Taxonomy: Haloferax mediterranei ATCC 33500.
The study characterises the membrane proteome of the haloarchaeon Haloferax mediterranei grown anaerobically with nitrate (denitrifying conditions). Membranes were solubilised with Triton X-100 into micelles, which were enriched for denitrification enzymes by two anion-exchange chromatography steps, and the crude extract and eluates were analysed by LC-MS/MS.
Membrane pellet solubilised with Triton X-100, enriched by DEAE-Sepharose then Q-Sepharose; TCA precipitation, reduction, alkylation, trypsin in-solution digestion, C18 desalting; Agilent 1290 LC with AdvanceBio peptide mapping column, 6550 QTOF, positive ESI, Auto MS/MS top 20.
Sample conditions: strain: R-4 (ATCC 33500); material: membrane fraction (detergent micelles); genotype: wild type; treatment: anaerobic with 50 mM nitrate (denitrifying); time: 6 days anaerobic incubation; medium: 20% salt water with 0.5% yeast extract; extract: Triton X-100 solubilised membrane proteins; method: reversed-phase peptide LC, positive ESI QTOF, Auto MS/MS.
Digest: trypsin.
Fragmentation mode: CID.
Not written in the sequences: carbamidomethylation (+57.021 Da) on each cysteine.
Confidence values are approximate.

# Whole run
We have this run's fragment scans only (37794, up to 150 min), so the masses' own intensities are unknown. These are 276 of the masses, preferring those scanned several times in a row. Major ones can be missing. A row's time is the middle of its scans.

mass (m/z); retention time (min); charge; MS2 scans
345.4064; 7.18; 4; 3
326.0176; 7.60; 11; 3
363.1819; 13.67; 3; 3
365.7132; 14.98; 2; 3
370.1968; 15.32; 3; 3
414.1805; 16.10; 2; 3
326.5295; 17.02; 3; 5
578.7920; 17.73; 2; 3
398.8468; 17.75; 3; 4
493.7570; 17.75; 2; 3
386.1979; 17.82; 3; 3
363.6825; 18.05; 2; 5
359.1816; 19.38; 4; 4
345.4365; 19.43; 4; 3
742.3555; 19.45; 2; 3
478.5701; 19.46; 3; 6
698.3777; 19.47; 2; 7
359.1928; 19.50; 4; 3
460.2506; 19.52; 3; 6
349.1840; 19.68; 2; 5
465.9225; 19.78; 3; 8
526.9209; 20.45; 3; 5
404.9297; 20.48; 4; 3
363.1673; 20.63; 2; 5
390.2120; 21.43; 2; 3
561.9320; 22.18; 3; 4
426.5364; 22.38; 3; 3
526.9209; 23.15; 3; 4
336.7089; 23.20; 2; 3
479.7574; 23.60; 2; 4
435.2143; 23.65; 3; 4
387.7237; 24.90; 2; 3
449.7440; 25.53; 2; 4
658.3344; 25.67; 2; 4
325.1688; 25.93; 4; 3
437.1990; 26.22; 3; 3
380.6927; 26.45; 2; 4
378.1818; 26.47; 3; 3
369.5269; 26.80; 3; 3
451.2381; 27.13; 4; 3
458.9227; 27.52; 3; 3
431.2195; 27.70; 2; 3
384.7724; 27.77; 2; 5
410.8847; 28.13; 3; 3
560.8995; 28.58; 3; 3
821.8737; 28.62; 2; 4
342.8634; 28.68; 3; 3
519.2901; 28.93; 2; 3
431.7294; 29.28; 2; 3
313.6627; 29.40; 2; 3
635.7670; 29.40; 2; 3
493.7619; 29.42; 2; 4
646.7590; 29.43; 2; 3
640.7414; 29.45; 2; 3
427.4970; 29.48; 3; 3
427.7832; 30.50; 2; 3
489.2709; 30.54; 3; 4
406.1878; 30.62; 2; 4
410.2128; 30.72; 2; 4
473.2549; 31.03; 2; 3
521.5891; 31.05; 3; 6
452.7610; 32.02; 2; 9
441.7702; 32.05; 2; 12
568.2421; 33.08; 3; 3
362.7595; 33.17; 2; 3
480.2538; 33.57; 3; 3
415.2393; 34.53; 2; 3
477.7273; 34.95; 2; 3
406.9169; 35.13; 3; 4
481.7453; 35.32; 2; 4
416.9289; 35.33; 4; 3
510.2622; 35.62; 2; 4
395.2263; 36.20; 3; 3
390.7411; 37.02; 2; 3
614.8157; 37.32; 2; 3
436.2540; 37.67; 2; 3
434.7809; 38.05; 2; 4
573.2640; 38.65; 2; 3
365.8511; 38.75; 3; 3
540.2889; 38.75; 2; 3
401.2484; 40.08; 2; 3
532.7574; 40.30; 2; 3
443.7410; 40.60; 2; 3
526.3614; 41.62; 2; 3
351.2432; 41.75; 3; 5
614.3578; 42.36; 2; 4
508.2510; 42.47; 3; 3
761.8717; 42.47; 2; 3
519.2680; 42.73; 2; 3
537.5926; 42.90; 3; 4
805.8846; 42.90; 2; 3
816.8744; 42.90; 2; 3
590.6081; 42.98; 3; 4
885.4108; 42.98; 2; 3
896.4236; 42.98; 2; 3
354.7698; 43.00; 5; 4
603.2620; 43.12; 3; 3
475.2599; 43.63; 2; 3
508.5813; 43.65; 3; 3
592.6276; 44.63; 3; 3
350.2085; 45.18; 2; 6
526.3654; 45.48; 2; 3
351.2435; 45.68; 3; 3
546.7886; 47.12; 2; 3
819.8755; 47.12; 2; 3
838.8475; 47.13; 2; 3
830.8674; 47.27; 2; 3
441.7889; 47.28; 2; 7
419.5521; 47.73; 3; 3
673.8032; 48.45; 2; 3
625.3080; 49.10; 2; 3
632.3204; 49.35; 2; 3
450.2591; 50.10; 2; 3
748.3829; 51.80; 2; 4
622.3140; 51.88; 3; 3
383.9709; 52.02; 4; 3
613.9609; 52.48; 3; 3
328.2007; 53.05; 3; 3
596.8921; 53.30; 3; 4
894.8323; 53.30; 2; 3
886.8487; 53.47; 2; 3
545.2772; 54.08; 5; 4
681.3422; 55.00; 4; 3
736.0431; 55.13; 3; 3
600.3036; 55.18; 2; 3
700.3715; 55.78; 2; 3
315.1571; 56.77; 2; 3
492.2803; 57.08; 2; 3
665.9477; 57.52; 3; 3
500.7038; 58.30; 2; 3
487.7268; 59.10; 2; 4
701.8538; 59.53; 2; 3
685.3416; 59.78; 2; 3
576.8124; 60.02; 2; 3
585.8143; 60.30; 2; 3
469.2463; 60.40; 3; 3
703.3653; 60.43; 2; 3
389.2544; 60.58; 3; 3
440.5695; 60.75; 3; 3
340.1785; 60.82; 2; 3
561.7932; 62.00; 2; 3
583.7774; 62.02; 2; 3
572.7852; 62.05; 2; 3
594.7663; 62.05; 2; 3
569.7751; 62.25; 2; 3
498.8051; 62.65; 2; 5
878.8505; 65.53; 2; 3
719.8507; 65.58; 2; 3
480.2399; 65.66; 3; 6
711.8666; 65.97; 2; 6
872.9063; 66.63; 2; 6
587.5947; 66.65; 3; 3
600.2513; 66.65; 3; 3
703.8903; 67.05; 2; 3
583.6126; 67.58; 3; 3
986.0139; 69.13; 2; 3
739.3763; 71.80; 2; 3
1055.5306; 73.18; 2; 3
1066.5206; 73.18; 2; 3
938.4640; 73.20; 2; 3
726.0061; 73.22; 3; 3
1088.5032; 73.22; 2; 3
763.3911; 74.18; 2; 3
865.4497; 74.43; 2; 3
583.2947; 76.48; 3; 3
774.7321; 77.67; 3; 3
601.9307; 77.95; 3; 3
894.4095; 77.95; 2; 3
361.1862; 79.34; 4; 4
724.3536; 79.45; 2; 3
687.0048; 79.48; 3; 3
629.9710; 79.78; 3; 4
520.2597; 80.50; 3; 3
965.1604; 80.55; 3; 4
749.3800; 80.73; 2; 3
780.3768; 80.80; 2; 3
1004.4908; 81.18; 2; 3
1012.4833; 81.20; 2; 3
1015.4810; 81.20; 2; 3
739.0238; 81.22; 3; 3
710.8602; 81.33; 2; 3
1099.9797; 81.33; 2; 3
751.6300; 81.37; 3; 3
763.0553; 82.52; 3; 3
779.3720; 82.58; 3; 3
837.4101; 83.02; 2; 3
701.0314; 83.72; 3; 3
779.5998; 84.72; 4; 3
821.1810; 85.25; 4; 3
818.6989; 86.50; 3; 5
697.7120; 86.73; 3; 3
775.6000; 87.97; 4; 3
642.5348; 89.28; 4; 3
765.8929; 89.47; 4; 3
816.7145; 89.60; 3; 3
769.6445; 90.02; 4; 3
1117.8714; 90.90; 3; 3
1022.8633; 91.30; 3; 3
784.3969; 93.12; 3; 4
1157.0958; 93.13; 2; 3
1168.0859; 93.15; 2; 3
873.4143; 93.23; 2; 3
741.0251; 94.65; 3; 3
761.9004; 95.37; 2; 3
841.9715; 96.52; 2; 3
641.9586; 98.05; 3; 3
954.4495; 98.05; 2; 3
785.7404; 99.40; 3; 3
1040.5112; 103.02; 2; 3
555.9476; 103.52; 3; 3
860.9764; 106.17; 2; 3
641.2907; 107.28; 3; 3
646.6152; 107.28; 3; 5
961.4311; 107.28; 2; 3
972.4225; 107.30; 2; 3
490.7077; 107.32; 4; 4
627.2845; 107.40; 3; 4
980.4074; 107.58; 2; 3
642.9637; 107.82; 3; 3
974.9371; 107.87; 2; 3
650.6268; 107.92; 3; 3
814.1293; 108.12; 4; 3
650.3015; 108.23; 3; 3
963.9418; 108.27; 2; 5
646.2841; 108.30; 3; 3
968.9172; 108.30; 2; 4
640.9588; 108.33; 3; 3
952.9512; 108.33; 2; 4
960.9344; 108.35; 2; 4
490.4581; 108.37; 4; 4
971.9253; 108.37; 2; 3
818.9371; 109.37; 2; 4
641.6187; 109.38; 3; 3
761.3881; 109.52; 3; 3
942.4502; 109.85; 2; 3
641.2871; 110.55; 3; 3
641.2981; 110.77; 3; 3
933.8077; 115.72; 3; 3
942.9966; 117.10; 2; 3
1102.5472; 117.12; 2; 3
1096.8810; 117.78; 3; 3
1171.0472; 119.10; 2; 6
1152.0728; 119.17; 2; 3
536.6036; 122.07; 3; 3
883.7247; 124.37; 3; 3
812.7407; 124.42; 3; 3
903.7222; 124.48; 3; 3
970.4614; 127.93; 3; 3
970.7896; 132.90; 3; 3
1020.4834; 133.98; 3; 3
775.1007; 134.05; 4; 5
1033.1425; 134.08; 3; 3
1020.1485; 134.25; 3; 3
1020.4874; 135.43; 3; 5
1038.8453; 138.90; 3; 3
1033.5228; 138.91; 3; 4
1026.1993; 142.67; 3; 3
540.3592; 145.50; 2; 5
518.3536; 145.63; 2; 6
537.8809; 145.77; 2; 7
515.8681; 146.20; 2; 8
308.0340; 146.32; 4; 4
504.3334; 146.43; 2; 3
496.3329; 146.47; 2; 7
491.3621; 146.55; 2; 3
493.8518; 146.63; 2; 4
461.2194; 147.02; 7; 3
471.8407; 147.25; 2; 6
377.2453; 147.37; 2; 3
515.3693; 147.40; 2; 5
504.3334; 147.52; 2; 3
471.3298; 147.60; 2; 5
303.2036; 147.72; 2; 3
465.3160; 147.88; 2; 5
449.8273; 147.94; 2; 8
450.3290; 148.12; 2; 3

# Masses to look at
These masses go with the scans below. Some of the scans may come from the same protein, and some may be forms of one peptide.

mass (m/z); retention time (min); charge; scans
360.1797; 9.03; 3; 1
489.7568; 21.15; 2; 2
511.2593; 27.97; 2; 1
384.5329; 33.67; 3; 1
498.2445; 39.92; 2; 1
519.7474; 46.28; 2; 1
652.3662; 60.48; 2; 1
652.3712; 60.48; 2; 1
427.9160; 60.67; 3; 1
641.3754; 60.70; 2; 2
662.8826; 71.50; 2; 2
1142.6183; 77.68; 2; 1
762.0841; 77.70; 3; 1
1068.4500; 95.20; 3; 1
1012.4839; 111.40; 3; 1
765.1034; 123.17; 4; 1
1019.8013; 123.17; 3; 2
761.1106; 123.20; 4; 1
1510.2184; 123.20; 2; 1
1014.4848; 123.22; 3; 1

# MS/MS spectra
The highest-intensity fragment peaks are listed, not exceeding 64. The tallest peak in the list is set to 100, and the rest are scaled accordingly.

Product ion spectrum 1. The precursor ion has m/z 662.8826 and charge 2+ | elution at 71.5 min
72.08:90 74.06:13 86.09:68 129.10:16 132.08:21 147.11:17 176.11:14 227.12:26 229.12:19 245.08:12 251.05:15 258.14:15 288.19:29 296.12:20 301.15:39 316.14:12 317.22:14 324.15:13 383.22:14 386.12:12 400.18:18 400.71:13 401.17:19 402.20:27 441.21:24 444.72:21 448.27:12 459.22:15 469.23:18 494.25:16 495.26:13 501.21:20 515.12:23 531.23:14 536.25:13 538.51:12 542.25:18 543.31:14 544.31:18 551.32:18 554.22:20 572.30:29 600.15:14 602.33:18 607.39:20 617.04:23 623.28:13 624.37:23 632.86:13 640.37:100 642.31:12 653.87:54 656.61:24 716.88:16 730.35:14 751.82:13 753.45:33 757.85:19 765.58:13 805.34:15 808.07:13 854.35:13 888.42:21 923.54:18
Putative peptide: (carb)-TVGTGILPPEVAK (high)
Assigned peaks: 147.11 = y1+, 317.22 = y3+, 543.31 = y5+, 640.37 = y6+, 753.45 = y7+, 923.54 = y9+, 301.15 = b3+, 402.20 = b4+, 459.22 = b5+, 572.30 = b6+, 129.10 = y1-H2O+, 441.21 = b5-H2O+, 544.31 = a6+, 653.87 = parent-H2O++, 258.14 = internal-VGT, 72.08 = Imm-V, 74.06 = Imm-T, 86.09 = Imm-L/I

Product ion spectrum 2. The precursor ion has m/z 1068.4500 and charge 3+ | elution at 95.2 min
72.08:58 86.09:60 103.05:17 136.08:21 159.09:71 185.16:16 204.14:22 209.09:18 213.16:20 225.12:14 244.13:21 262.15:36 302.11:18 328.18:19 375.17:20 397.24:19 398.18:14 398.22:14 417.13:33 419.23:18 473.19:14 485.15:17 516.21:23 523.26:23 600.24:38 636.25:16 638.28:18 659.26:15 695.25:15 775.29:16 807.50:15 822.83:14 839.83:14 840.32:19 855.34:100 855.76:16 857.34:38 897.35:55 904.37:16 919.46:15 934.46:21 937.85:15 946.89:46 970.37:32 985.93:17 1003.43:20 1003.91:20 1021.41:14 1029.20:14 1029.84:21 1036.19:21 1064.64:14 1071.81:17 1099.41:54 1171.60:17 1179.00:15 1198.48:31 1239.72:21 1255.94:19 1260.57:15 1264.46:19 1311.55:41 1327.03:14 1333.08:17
Putative peptide: RDDSYGYYDELDWDVIVEDGCDNFSR (high)
Assigned peaks: 262.15 = y2+, 523.26 = y4+, 638.28 = y5+, 855.34 = y7+, 970.37 = y8+, 1099.41 = y9+, 1198.48 = y10+, 1311.55 = y11+, 857.34 = b7+, 1264.46 = b10+, 839.83 = b13++, 897.35 = b14++, 946.89 = b15++, 1003.43 = b16++, 840.32 = b7-NH3+, 302.11 = internal-DW, 516.21 = internal-DWDV, 72.08 = Imm-V, 86.09 = Imm-L/I, 136.08 = Imm-Y, 159.09 = Imm-W

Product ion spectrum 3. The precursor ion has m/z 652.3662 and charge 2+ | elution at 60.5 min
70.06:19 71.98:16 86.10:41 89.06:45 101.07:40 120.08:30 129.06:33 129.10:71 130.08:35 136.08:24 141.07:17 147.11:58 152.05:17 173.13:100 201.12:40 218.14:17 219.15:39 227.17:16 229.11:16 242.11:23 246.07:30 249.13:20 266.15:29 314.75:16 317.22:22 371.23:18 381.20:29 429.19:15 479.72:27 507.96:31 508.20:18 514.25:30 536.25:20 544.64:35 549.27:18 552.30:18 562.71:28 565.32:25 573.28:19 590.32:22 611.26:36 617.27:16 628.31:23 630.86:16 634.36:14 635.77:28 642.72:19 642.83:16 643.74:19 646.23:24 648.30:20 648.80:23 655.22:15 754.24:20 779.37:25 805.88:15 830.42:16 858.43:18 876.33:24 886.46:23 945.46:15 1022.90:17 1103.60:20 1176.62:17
Putative peptide: none found

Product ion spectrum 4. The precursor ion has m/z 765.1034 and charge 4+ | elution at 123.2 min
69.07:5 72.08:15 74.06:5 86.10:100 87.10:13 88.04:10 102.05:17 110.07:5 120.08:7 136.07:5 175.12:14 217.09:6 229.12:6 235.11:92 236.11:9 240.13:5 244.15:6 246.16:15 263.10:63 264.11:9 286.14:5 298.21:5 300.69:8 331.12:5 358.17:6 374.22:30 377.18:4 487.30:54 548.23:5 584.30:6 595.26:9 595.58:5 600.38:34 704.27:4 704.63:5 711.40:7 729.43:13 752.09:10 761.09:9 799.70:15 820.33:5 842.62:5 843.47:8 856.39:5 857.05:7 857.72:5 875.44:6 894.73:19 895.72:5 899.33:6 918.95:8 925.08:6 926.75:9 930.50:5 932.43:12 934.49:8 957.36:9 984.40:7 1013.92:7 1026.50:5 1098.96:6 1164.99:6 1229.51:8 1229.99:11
Putative peptide: DFLDGLPEALEEYHDMITSNEILQAR with a calcium ion in place of two protons (+37.947 Da) (unlocalised) (high)
Assigned peaks: 175.12 = y1+, 246.16 = y2+, 374.22 = y3+, 487.30 = y4+, 244.15 = y4++, 600.38 = y5+, 300.69 = y5++, 729.43 = y6+, 843.47 = y7+, 930.50 = y8+, 799.70 = y20+++, 856.39 = y22+++, 894.73 = y23+++, 932.43 = y24+++, 263.10 = b2+, 548.23 = b5+, 1013.92 = b17++, 1164.99 = b20++, 1229.51 = b21++, 711.40 = y6-H2O+, 358.17 = b3-H2O+, 1098.96 = b19-H2O++, 235.11 = a2+, 229.12 = internal-LD, 286.14 = internal-LDG, 74.06 = Imm-T, 86.10 = Imm-L/I, 102.05 = Imm-E, 110.07 = Imm-H, 120.08 = Imm-F, 136.07 = Imm-Y

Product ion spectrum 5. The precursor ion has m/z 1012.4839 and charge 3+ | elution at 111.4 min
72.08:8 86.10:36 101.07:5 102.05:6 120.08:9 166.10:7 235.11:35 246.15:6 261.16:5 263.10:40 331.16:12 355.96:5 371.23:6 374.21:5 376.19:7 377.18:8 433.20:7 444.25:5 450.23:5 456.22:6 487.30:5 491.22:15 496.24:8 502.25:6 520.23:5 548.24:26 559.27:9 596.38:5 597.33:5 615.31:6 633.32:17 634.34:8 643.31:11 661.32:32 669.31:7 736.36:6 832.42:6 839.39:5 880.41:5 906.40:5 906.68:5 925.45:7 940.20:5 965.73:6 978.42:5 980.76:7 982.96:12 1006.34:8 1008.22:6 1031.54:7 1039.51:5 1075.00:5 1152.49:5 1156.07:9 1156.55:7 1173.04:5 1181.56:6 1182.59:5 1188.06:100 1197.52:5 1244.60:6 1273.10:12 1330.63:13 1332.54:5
Relative to scan 4, this peptide measures about 21.95 Da lighter. Shared peaks include that scan's b2+, b5+, y3+ and y4+.
Putative peptide: DFLDGLPEALEEYHDM(ox)ITSNEILQAR (high)
Assigned peaks: 374.21 = y3+, 487.30 = y4+, 1031.54 = y9+, 982.96 = y16++, 1039.51 = y17++, 1075.00 = y18++, 1188.06 = y20++, 1244.60 = y21++, 1273.10 = y22++, 1330.63 = y23++, 263.10 = b2+, 376.19 = b3+, 491.22 = b4+, 548.24 = b5+, 661.32 = b6+, 1156.07 = y20-CH4SO++, 643.31 = b6-H2O+, 235.11 = a2+, 633.32 = a6+, 261.16 = internal-FL, 669.31 = internal-PEALEE, 86.10 = Imm-L/I, 101.07 = Imm-Q, 102.05 = Imm-E, 120.08 = Imm-F

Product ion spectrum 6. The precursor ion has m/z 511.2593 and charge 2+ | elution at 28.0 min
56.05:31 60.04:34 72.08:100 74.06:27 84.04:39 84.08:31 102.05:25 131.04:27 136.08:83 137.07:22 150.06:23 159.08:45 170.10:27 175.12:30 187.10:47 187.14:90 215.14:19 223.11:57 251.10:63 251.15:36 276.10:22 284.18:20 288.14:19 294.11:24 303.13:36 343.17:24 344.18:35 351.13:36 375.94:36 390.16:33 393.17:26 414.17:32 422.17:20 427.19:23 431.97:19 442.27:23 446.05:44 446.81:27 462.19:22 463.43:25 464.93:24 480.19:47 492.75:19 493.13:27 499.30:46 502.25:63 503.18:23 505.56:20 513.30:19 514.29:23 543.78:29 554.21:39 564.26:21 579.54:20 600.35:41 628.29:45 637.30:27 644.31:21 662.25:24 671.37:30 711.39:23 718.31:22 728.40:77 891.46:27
Putative peptide: (carb)-SYGATGPVAR (high)
Assigned peaks: 175.12 = y1+, 442.27 = y4+, 499.30 = y5+, 600.35 = y6+, 671.37 = y7+, 728.40 = y8+, 891.46 = y9+, 131.04 = b1+, 294.11 = b2+, 351.13 = b3+, 422.17 = b4+, 711.39 = y8-NH3+, 276.10 = b2-H2O+, 502.25 = parent-H2O++, 393.17 = internal-YGAT, 60.04 = Imm-S, 72.08 = Imm-V, 74.06 = Imm-T, 136.08 = Imm-Y

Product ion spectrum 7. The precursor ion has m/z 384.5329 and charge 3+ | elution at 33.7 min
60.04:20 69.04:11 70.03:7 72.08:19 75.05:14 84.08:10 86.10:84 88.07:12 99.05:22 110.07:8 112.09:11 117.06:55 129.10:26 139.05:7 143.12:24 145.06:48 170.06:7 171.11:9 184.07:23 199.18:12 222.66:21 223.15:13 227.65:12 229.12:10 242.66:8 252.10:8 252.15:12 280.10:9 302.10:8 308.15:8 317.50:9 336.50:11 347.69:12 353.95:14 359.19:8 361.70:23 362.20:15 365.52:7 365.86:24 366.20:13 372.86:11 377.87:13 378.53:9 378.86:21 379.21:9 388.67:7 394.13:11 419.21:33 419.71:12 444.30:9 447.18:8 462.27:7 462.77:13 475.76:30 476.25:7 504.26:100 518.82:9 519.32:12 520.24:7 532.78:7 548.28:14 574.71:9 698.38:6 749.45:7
Putative peptide: GSGIDYDLRR (very high)
Assigned peaks: 444.30 = y3+, 222.66 = y3++, 361.70 = y5++, 419.21 = y6++, 475.76 = y7++, 504.26 = y8++, 145.06 = b2+, 184.07 = b3-H2O+, 117.06 = a2+, 378.53 = parent-H2O+++, 378.86 = parent-NH3+++, 229.12 = internal-ID, 394.13 = internal-DYD, 86.10 = Imm-L/I, 112.09 = Imm-R-NH3

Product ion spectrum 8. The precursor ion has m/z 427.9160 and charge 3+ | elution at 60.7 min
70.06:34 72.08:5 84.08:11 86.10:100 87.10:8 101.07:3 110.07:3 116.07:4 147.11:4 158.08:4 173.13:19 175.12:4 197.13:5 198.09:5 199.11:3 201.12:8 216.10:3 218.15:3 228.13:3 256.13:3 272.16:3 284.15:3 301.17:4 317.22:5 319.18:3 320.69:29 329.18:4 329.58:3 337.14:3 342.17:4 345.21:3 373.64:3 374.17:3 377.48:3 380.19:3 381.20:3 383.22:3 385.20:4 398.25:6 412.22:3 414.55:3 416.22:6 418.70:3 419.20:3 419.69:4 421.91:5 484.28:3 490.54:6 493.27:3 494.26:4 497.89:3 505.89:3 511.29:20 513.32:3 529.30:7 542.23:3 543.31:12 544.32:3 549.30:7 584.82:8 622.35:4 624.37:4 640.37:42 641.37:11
Relative to scan 1, this peptide measures about 43.02 Da lighter. Shared peaks include scan 1's y1+, y3+, y5+ and y6+.
Putative peptide: TVGTGILPPEVAK (high)
Assigned peaks: 147.11 = y1+, 218.15 = y2+, 317.22 = y3+, 543.31 = y5+, 272.16 = y5++, 640.37 = y6+, 320.69 = y6++, 416.22 = b5+, 529.30 = b6+, 622.35 = y6-H2O+, 511.29 = b6-H2O+, 624.37 = b7-H2O+, 173.13 = a2+, 421.91 = parent-H2O+++, 198.09 = internal-GTG-H2O, 216.10 = internal-GTG, 329.18 = internal-GTGI, 494.26 = internal-PPEVA, 70.06 = Imm-P, 72.08 = Imm-V, 84.08 = Imm-K-NH3, 86.10 = Imm-L/I

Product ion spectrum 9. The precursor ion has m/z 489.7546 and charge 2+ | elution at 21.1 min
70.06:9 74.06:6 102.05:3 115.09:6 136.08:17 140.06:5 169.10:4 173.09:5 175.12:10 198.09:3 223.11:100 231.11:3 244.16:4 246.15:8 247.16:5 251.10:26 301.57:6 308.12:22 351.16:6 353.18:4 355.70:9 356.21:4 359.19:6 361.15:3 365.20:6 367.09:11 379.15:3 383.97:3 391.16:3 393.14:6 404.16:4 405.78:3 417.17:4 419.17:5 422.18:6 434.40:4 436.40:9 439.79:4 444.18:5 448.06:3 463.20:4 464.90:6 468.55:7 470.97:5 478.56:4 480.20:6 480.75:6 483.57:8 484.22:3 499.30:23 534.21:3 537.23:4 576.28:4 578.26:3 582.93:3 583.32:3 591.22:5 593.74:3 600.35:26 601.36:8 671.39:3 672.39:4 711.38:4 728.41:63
Relative to scan 6, the neutral mass is about 43.01 Da lighter. Shared peaks include scan 6's y1+, y5+, y6+ and y8+. Shifted by that mass: scan 6's b2+ to 251.10, b3+ to 308.12.
Putative peptide: SYGATGPVAR (very high)
Assigned peaks: 175.12 = y1+, 246.15 = y2+, 499.30 = y5+, 600.35 = y6+, 671.39 = y7+, 728.41 = y8+, 251.10 = b2+, 308.12 = b3+, 480.20 = b5+, 537.23 = b6+, 583.32 = y6-NH3+, 711.38 = y8-NH3+, 355.70 = y8-H2O++, 361.15 = b4-H2O+, 223.11 = a2+, 480.75 = parent-H2O++, 70.06 = Imm-P, 136.08 = Imm-Y

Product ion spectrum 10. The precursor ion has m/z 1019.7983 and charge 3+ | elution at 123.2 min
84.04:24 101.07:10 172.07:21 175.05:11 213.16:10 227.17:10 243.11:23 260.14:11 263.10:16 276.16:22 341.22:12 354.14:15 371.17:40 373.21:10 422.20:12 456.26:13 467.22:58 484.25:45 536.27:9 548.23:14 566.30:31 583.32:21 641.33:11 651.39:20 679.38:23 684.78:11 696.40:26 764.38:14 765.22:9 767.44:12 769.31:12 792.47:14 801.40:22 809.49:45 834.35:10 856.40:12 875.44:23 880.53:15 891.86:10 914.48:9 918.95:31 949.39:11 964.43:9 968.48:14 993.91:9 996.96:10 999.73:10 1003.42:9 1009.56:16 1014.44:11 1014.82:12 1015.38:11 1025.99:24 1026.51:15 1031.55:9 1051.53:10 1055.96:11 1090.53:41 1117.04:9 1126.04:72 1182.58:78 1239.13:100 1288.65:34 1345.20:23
Putative peptide: DFLDGLPEALEEYHDMITSNEILQAR and a calcium ion in place of two protons (+37.947 Da), position not fixed by the fragments (very low)
Assigned peaks: 1031.55 = y9+, 764.38 = y13++, 263.10 = b2+, 548.23 = b5+, 834.35 = b14++, 891.86 = b15++, 84.04 = Imm-E-H2O

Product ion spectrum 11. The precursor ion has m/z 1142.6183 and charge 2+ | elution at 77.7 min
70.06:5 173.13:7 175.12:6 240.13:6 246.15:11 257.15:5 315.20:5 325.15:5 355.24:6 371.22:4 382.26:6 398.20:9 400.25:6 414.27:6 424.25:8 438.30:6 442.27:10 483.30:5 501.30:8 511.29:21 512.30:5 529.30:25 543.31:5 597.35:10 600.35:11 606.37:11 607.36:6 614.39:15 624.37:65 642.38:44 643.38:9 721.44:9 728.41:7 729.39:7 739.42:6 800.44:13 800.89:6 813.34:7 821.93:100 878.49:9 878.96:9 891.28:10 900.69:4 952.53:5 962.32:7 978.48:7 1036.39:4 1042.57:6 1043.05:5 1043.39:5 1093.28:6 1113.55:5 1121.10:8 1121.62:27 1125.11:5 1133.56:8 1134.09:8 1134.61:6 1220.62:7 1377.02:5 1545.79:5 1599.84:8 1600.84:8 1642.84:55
Against scan 6, this peptide measures about 1262.72 Da heavier. The peaks in common include scan 6's y1+, y4+, y6+ and y8+.
Putative peptide: TVGTGILPPEVAK(carb)SYGATGPVAR (high)
Assigned peaks: 175.12 = y1+, 246.15 = y2+, 442.27 = y4+, 600.35 = y6+, 728.41 = y8+, 978.48 = y10+, 1220.62 = y12+, 1545.79 = y15+, 1642.84 = y16+, 821.93 = y16++, 878.49 = y17++, 1042.57 = y21++, 529.30 = b6+, 642.38 = b7+, 739.42 = b8+, 240.13 = b3-H2O+, 398.20 = b5-H2O+, 511.29 = b6-H2O+, 624.37 = b7-H2O+, 721.44 = b8-H2O+, 173.13 = a2+, 501.30 = a6+, 1134.09 = parent-NH3++, 70.06 = Imm-P

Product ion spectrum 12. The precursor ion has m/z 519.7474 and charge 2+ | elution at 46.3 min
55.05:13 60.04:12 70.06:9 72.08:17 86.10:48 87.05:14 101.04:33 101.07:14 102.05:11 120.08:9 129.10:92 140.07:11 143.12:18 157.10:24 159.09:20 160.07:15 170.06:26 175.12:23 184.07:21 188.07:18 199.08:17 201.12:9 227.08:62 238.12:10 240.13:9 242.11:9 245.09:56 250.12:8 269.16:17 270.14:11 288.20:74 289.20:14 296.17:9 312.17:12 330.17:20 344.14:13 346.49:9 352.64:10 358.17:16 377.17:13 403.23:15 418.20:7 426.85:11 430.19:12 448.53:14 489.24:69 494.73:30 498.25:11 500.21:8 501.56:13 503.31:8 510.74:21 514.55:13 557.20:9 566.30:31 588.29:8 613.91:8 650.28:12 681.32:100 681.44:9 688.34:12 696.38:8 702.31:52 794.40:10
Putative peptide: (carb)-GSGIDYDLR (high)
Assigned peaks: 175.12 = y1+, 288.20 = y2+, 403.23 = y3+, 566.30 = y4+, 681.32 = y5+, 794.40 = y6+, 101.04 = b1+, 188.07 = b2+, 245.09 = b3+, 358.17 = b4+, 170.06 = b2-H2O+, 227.08 = b3-H2O+, 160.07 = a2+, 510.74 = parent-H2O++, 86.10 = Imm-L/I

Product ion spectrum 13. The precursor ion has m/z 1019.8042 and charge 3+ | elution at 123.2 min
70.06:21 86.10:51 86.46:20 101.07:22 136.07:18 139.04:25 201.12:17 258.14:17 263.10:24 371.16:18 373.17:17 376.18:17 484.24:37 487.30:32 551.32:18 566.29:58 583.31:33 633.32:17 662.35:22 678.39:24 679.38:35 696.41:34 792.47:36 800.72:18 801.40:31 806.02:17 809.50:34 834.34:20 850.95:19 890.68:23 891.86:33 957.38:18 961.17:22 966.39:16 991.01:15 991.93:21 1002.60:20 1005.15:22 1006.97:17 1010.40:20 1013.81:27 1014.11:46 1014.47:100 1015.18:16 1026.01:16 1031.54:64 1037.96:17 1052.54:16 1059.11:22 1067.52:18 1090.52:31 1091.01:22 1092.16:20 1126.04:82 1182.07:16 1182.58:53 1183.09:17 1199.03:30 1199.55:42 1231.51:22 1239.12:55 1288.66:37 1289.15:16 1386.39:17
Putative peptide: DFLDGLPEALEEYHDMITSNEILQAR plus a potassium ion in place of a proton (+37.956 Da), site not determined (low)
Assigned peaks: 487.30 = y4+, 1031.54 = y9+, 1199.03 = y20++, 263.10 = b2+, 376.18 = b3+, 834.34 = b14++, 891.86 = b15++, 957.38 = b16++, 1182.58 = b11-H2O+, 1013.81 = parent-H2O+++, 1014.11 = parent-NH3+++, 70.06 = Imm-P, 86.10 = Imm-L/I, 136.07 = Imm-Y

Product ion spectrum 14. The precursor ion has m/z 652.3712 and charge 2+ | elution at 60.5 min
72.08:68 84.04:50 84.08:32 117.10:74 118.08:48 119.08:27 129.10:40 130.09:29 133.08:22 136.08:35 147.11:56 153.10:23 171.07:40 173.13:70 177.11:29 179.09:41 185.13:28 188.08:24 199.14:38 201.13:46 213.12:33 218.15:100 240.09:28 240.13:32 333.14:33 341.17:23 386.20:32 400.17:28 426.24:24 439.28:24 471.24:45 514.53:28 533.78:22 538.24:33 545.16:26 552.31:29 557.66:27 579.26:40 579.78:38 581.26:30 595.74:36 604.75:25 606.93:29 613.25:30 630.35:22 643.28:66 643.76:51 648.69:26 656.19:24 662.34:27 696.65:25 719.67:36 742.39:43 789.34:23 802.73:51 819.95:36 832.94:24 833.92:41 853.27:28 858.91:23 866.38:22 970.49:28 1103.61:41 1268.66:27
Putative peptide: TVGTGILPPEVAK with a sodium ion in place of a proton (+21.982 Da); the site is not settled (low)
Assigned peaks: 147.11 = y1+, 218.15 = y2+, 662.34 = y6+, 1103.61 = y11+, 552.31 = y11++, 129.10 = y1-H2O+, 130.09 = y1-NH3+, 240.13 = b3-H2O+, 173.13 = a2+, 72.08 = Imm-V, 84.08 = Imm-K-NH3

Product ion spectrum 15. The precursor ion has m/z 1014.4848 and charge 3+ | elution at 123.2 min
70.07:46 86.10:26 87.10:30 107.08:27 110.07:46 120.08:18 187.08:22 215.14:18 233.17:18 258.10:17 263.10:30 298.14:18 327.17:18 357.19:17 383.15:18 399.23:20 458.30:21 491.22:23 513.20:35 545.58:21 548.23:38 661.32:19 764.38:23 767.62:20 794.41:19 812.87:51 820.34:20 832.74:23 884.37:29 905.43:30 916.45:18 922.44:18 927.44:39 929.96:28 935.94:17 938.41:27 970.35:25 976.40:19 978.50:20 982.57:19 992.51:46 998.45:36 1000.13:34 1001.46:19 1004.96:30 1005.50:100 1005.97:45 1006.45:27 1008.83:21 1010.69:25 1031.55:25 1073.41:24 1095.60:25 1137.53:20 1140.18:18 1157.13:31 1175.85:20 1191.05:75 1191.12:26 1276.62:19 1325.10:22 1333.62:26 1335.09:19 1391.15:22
Putative peptide: DFLDGLPEALEEYHDMITSNEILQAR, carrying a sodium ion in place of a proton (+21.982 Da) at an undetermined site (low)
Assigned peaks: 1031.55 = y9+, 764.38 = y13++, 1191.05 = y20++, 1333.62 = y23++, 263.10 = b2+, 491.22 = b4+, 548.23 = b5+, 661.32 = b6+, 357.19 = y3-NH3+, 1325.10 = y23-NH3++, 70.07 = Imm-P, 86.10 = Imm-L/I, 110.07 = Imm-H, 120.08 = Imm-F

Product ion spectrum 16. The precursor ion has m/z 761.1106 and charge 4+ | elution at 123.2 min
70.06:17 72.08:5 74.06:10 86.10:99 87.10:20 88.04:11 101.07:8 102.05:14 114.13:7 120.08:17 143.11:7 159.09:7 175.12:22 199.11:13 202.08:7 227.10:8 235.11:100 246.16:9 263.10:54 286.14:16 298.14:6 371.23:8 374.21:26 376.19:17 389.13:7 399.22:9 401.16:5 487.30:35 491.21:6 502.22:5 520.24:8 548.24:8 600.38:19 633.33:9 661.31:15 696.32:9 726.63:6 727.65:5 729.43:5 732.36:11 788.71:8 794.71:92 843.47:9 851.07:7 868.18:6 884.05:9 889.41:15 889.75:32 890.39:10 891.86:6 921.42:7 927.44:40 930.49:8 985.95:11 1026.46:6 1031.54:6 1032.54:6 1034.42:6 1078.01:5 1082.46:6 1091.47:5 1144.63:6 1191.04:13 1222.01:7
Compared with scan 5, the neutral mass is about 5.98 Da heavier. Recurring here: that scan's b2+, b3+, b4+, b5+, b6+, y3+, y4+ and y9+. Moved by the same mass, divided by the ion's charge: scan 5's y16++ to 985.95, y18++ to 1078.01, y20++ to 1191.04.
Putative peptide: DFLDGLPEALEEYHDMITSNEILQAR with a sodium ion in place of a proton (+21.982 Da); the site is not settled (high)
Assigned peaks: 175.12 = y1+, 246.16 = y2+, 374.21 = y3+, 487.30 = y4+, 600.38 = y5+, 729.43 = y6+, 843.47 = y7+, 930.49 = y8+, 1031.54 = y9+, 1144.63 = y10+, 921.42 = y15++, 985.95 = y16++, 1078.01 = y18++, 1191.04 = y20++, 851.07 = y22+++, 889.41 = y23+++, 732.36 = y25++++, 263.10 = b2+, 376.19 = b3+, 491.21 = b4+, 548.24 = b5+, 661.31 = b6+, 88.04 = a1+, 235.11 = a2+, 520.24 = a5+, 633.33 = a6+, 199.11 = internal-PE-CO, 202.08 = internal-SN, 227.10 = internal-PE, 286.14 = internal-LDG, 298.14 = internal-PEA, 399.22 = internal-LDGL, 70.06 = Imm-P, 86.10 = Imm-L/I, 101.07 = Imm-Q, 102.05 = Imm-E, 120.08 = Imm-F, 87.10 = Imm-L/I iso1, 889.75 = y23+++ iso1, 1032.54 = y9+ iso1

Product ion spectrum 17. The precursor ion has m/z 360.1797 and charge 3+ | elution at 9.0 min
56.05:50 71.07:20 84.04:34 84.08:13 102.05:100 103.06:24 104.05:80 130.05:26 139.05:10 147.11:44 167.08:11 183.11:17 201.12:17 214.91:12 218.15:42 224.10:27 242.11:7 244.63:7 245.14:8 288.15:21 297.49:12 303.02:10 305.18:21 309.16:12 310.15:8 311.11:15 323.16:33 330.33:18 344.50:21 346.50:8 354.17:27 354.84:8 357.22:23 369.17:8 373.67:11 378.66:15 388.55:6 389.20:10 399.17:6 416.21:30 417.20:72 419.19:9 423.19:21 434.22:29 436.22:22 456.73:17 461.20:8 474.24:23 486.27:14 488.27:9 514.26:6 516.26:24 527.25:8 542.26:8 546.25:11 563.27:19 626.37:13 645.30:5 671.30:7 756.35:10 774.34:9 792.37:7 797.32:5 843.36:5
Putative peptide: MREVEESAK (very high)
Assigned peaks: 147.11 = y1+, 218.15 = y2+, 305.18 = y3+, 434.22 = y4+, 563.27 = y5+, 474.24 = y8++, 288.15 = b2+, 417.20 = b3+, 516.26 = b4+, 645.30 = b5+, 323.16 = b5++, 774.34 = b6+, 416.21 = y4-H2O+, 546.25 = y5-NH3+, 399.17 = b3-H2O+, 378.66 = b6-H2O++, 843.36 = b7-H2O+, 389.20 = a3+, 488.27 = a4+, 354.17 = parent-H2O+++, 514.26 = internal-REVE, 102.05 = Imm-E, 104.05 = Imm-M, 103.06 = Imm-E iso1

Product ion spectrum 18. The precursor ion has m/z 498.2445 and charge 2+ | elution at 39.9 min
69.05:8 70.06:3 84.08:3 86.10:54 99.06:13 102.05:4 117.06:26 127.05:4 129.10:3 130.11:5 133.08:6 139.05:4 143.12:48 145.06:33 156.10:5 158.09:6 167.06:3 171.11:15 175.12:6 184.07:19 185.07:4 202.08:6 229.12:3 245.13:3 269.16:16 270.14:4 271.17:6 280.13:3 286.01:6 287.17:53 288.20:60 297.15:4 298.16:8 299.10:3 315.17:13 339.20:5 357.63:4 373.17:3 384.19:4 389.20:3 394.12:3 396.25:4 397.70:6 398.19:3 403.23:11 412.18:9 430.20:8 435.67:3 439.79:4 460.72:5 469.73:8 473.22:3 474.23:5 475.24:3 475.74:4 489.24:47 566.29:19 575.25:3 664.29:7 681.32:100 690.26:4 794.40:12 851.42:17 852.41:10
Compared with scan 12, this peptide measures about 43.01 Da lighter. The peaks in common include scan 12's y1+, y2+, y3+, y4+, y5+ and y6+. Shifted by that mass: scan 12's b2+ to 145.06, b3+ to 202.08, b4+ to 315.17.
Putative peptide: GSGIDYDLR (very high)
Assigned peaks: 175.12 = y1+, 288.20 = y2+, 403.23 = y3+, 566.29 = y4+, 681.32 = y5+, 794.40 = y6+, 397.70 = y6++, 851.42 = y7+, 469.73 = y8++, 145.06 = b2+, 202.08 = b3+, 315.17 = b4+, 430.20 = b5+, 158.09 = y1-NH3+, 271.17 = y2-NH3+, 664.29 = y5-NH3+, 389.20 = y6-NH3++, 460.72 = y8-H2O++, 127.05 = b2-H2O+, 184.07 = b3-H2O+, 412.18 = b5-H2O+, 575.25 = b6-H2O+, 690.26 = b7-H2O+, 117.06 = a2+, 287.17 = a4+, 489.24 = parent-H2O++, 143.12 = internal-GI-CO, 171.11 = internal-GI, 373.17 = internal-SGID, 394.12 = internal-DYD, 86.10 = Imm-L/I

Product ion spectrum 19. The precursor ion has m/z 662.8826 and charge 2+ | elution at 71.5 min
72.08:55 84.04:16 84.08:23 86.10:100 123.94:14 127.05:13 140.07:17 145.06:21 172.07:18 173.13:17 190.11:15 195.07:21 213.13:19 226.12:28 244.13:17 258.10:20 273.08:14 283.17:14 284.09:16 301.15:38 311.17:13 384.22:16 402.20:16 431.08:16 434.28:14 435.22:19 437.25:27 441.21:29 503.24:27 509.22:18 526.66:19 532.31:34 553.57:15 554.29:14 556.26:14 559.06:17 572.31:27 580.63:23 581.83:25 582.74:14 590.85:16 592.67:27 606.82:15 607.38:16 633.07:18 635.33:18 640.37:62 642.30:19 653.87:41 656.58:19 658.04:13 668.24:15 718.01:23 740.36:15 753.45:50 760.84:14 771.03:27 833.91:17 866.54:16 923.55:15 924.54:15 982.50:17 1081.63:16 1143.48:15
The same precursor as scan 1 and at about the same time. Shared peaks include that scan's b3+, b4+, b6+, y6+, y7+ and y9+.
Putative peptide: (carb)-TVGTGILPPEVAK (high)
Assigned peaks: 640.37 = y6+, 753.45 = y7+, 866.54 = y8+, 923.55 = y9+, 1081.63 = y11+, 590.85 = y12++, 145.06 = b1+, 244.13 = b2+, 301.15 = b3+, 402.20 = b4+, 572.31 = b6+, 532.31 = y11-H2O++, 226.12 = b2-H2O+, 441.21 = b5-H2O+, 554.29 = b6-H2O+, 653.87 = parent-H2O++, 72.08 = Imm-V, 86.10 = Imm-L/I, 924.54 = y9+ iso1

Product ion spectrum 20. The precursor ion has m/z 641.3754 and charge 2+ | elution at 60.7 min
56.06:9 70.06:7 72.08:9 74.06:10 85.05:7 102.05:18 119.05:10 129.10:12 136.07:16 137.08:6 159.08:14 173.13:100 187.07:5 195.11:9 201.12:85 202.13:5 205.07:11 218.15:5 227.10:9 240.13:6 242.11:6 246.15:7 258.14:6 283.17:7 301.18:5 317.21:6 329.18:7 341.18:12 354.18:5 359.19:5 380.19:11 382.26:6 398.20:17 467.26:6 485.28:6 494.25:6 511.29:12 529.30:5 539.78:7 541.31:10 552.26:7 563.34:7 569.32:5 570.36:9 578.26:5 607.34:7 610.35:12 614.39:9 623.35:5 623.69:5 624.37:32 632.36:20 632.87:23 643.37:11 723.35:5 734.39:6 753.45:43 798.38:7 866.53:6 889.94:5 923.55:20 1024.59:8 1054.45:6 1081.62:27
Compared with scan 1, this peptide measures about 43.01 Da lighter. Recurring here: scan 1's y7+ and y9+. Shifted by that mass: scan 1's b3+ to 258.14, b4+ to 359.19, b6+ to 529.30.
Putative peptide: TVGTGILPPEVAK (very high)
Assigned peaks: 218.15 = y2+, 753.45 = y7+, 866.53 = y8+, 923.55 = y9+, 1024.59 = y10+, 1081.62 = y11+, 541.31 = y11++, 201.12 = b2+, 258.14 = b3+, 359.19 = b4+, 529.30 = b6+, 129.10 = y1-H2O+, 623.35 = y6-NH3+, 240.13 = b3-H2O+, 341.18 = b4-H2O+, 398.20 = b5-H2O+, 511.29 = b6-H2O+, 624.37 = b7-H2O+, 173.13 = a2+, 632.36 = parent-H2O++, 632.87 = parent-NH3++, 159.08 = internal-GT, 195.11 = internal-PP, 227.10 = internal-PE, 329.18 = internal-GTGI, 70.06 = Imm-P, 72.08 = Imm-V, 102.05 = Imm-E

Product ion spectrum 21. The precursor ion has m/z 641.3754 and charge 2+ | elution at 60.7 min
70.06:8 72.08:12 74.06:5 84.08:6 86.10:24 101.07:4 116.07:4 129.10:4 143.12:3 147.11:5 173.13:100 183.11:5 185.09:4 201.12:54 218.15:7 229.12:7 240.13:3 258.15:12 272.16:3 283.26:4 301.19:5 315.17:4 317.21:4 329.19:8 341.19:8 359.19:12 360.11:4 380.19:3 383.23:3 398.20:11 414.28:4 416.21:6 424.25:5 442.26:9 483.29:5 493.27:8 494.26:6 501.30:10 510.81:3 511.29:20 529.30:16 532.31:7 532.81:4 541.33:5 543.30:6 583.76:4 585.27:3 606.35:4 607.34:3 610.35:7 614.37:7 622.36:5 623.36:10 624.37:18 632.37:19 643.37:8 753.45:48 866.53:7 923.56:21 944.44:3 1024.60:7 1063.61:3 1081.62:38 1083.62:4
Same precursor as scan 20 and at about the same time. Shared peaks include scan 20's b4+, b6+, y2+, y7+, y8+, y9+, y10+ and y11+.
Putative peptide: TVGTGILPPEVAK (very high)
Assigned peaks: 147.11 = y1+, 218.15 = y2+, 317.21 = y3+, 543.30 = y5+, 753.45 = y7+, 866.53 = y8+, 923.56 = y9+, 1024.60 = y10+, 1081.62 = y11+, 201.12 = b2+, 258.15 = b3+, 359.19 = b4+, 416.21 = b5+, 529.30 = b6+, 129.10 = y1-H2O+, 622.36 = y6-H2O+, 1063.61 = y11-H2O+, 532.31 = y11-H2O++, 532.81 = y11-NH3++, 183.11 = b2-H2O+, 341.19 = b4-H2O+, 398.20 = b5-H2O+, 511.29 = b6-H2O+, 624.37 = b7-H2O+, 74.06 = a1+, 173.13 = a2+, 632.37 = parent-H2O++, 229.12 = internal-EV, 315.17 = internal-VGTG, 494.26 = internal-PPEVA, 70.06 = Imm-P, 72.08 = Imm-V, 86.10 = Imm-L/I

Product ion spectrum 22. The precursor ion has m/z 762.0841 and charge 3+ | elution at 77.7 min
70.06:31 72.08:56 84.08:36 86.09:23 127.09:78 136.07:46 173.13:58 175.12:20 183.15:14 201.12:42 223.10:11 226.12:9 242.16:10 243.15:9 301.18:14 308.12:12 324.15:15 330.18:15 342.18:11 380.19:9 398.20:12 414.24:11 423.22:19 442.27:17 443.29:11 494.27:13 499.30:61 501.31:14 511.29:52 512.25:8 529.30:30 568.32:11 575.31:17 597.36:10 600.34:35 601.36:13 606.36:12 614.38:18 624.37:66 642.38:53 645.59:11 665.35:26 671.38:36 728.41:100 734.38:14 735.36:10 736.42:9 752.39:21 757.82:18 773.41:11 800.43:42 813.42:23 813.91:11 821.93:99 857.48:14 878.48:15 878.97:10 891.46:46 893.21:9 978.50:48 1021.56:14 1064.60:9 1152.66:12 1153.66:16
Same neutral mass as scan 11, in a different charge state and at about the same time. Shared peaks include scan 11's b7+, y1+, y4+, y6+, y8+, y10+, y16++ and y17++.
Putative peptide: TVGTGILPPEVAK(carb)SYGATGPVAR (high)
Assigned peaks: 175.12 = y1+, 442.27 = y4+, 499.30 = y5+, 600.34 = y6+, 671.38 = y7+, 728.41 = y8+, 891.46 = y9+, 978.50 = y10+, 575.31 = y11++, 773.41 = y15++, 821.93 = y16++, 878.48 = y17++, 201.12 = b2+, 529.30 = b6+, 642.38 = b7+, 1064.60 = b11+, 813.42 = y16-NH3++, 398.20 = b5-H2O+, 511.29 = b6-H2O+, 624.37 = b7-H2O+, 173.13 = a2+, 501.31 = a6+, 243.15 = internal-AK(carb), 324.15 = internal-PPE, 70.06 = Imm-P, 72.08 = Imm-V, 86.09 = Imm-L/I, 136.07 = Imm-Y

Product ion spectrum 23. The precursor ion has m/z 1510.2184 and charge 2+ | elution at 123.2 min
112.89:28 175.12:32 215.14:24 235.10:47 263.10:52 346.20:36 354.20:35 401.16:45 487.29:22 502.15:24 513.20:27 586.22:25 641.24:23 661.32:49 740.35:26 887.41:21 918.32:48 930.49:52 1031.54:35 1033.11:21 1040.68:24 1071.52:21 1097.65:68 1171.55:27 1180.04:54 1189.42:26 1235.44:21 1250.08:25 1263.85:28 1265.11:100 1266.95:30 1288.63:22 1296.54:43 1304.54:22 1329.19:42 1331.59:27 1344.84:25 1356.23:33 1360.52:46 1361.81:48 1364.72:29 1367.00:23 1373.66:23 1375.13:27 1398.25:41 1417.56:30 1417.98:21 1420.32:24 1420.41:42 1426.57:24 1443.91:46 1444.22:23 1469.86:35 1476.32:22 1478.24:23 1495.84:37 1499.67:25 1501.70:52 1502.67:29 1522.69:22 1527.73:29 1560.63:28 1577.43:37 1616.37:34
Relative to scan 5, this peptide measures about 16.01 Da lighter. The peaks in common include scan 5's b2+, b6+, y4+ and y9+. Moved by the same mass, divided by the ion's charge: that scan's y20++ to 1180.04, y22++ to 1265.11.
Putative peptide: DFLDGLPEALEEYHDMITSNEILQAR (high)
Assigned peaks: 175.12 = y1+, 487.29 = y4+, 930.49 = y8+, 1031.54 = y9+, 1527.73 = y13+, 1180.04 = y20++, 1265.11 = y22++, 263.10 = b2+, 661.32 = b6+, 887.41 = b8+, 1071.52 = b10+, 1373.66 = y12-NH3+, 1171.55 = y20-NH3++, 740.35 = b7-H2O+, 235.10 = a2+, 1501.70 = parent-NH3++

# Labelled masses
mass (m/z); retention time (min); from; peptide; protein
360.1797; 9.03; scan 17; MREVEESAK; nuoCD
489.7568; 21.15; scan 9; SYGATGPVAR; nuoCD
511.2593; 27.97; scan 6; (carb)-SYGATGPVAR; nuoCD
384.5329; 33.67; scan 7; GSGIDYDLRR; nuoCD
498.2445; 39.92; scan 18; GSGIDYDLR; nuoCD
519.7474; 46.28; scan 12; (carb)-GSGIDYDLR; nuoCD
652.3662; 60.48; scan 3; unknown; -
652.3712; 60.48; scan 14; TVGTGILPPEVAK with a sodium ion in place of a proton (+21.982 Da); the site is not settled (only a guess); nuoCD, if the peptide is right
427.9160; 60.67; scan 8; TVGTGILPPEVAK; nuoCD
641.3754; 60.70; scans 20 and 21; TVGTGILPPEVAK; nuoCD
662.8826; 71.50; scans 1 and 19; (carb)-TVGTGILPPEVAK; nuoCD
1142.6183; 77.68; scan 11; TVGTGILPPEVAK(carb)SYGATGPVAR; nuoCD
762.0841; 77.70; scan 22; TVGTGILPPEVAK(carb)SYGATGPVAR; nuoCD
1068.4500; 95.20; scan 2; RDDSYGYYDELDWDVIVEDGCDNFSR; nuoCD
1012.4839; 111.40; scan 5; DFLDGLPEALEEYHDM(ox)ITSNEILQAR; nuoCD
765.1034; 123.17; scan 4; DFLDGLPEALEEYHDMITSNEILQAR with a calcium ion in place of two protons (+37.947 Da) (unlocalised); nuoCD
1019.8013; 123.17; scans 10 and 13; DFLDGLPEALEEYHDMITSNEILQAR, carrying a potassium ion in place of a proton (+37.956 Da) at an undetermined site (only a guess); nuoCD, if the peptide is right
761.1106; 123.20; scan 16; DFLDGLPEALEEYHDMITSNEILQAR, carrying a sodium ion in place of a proton (+21.982 Da) at an undetermined site; nuoCD
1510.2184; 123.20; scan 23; DFLDGLPEALEEYHDMITSNEILQAR; nuoCD
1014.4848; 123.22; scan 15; DFLDGLPEALEEYHDMITSNEILQAR with a sodium ion in place of a proton (+21.982 Da) (unlocalised) (only a guess); nuoCD, if the peptide is right

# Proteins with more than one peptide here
- Scans 1, 2, 4, 5, 6, 7, 8, 9, 11, 12, 16, 17, 18, 19, 20, 21, 22 and 23: 8 peptides of NADH dehydrogenase, subunit CD (Ubiquinone) (nuoCD, I3R386). These scans cover residues 359-442 and 447-455 of its 557 residues. Scans 10, 13, 14 and 15 may belong here too.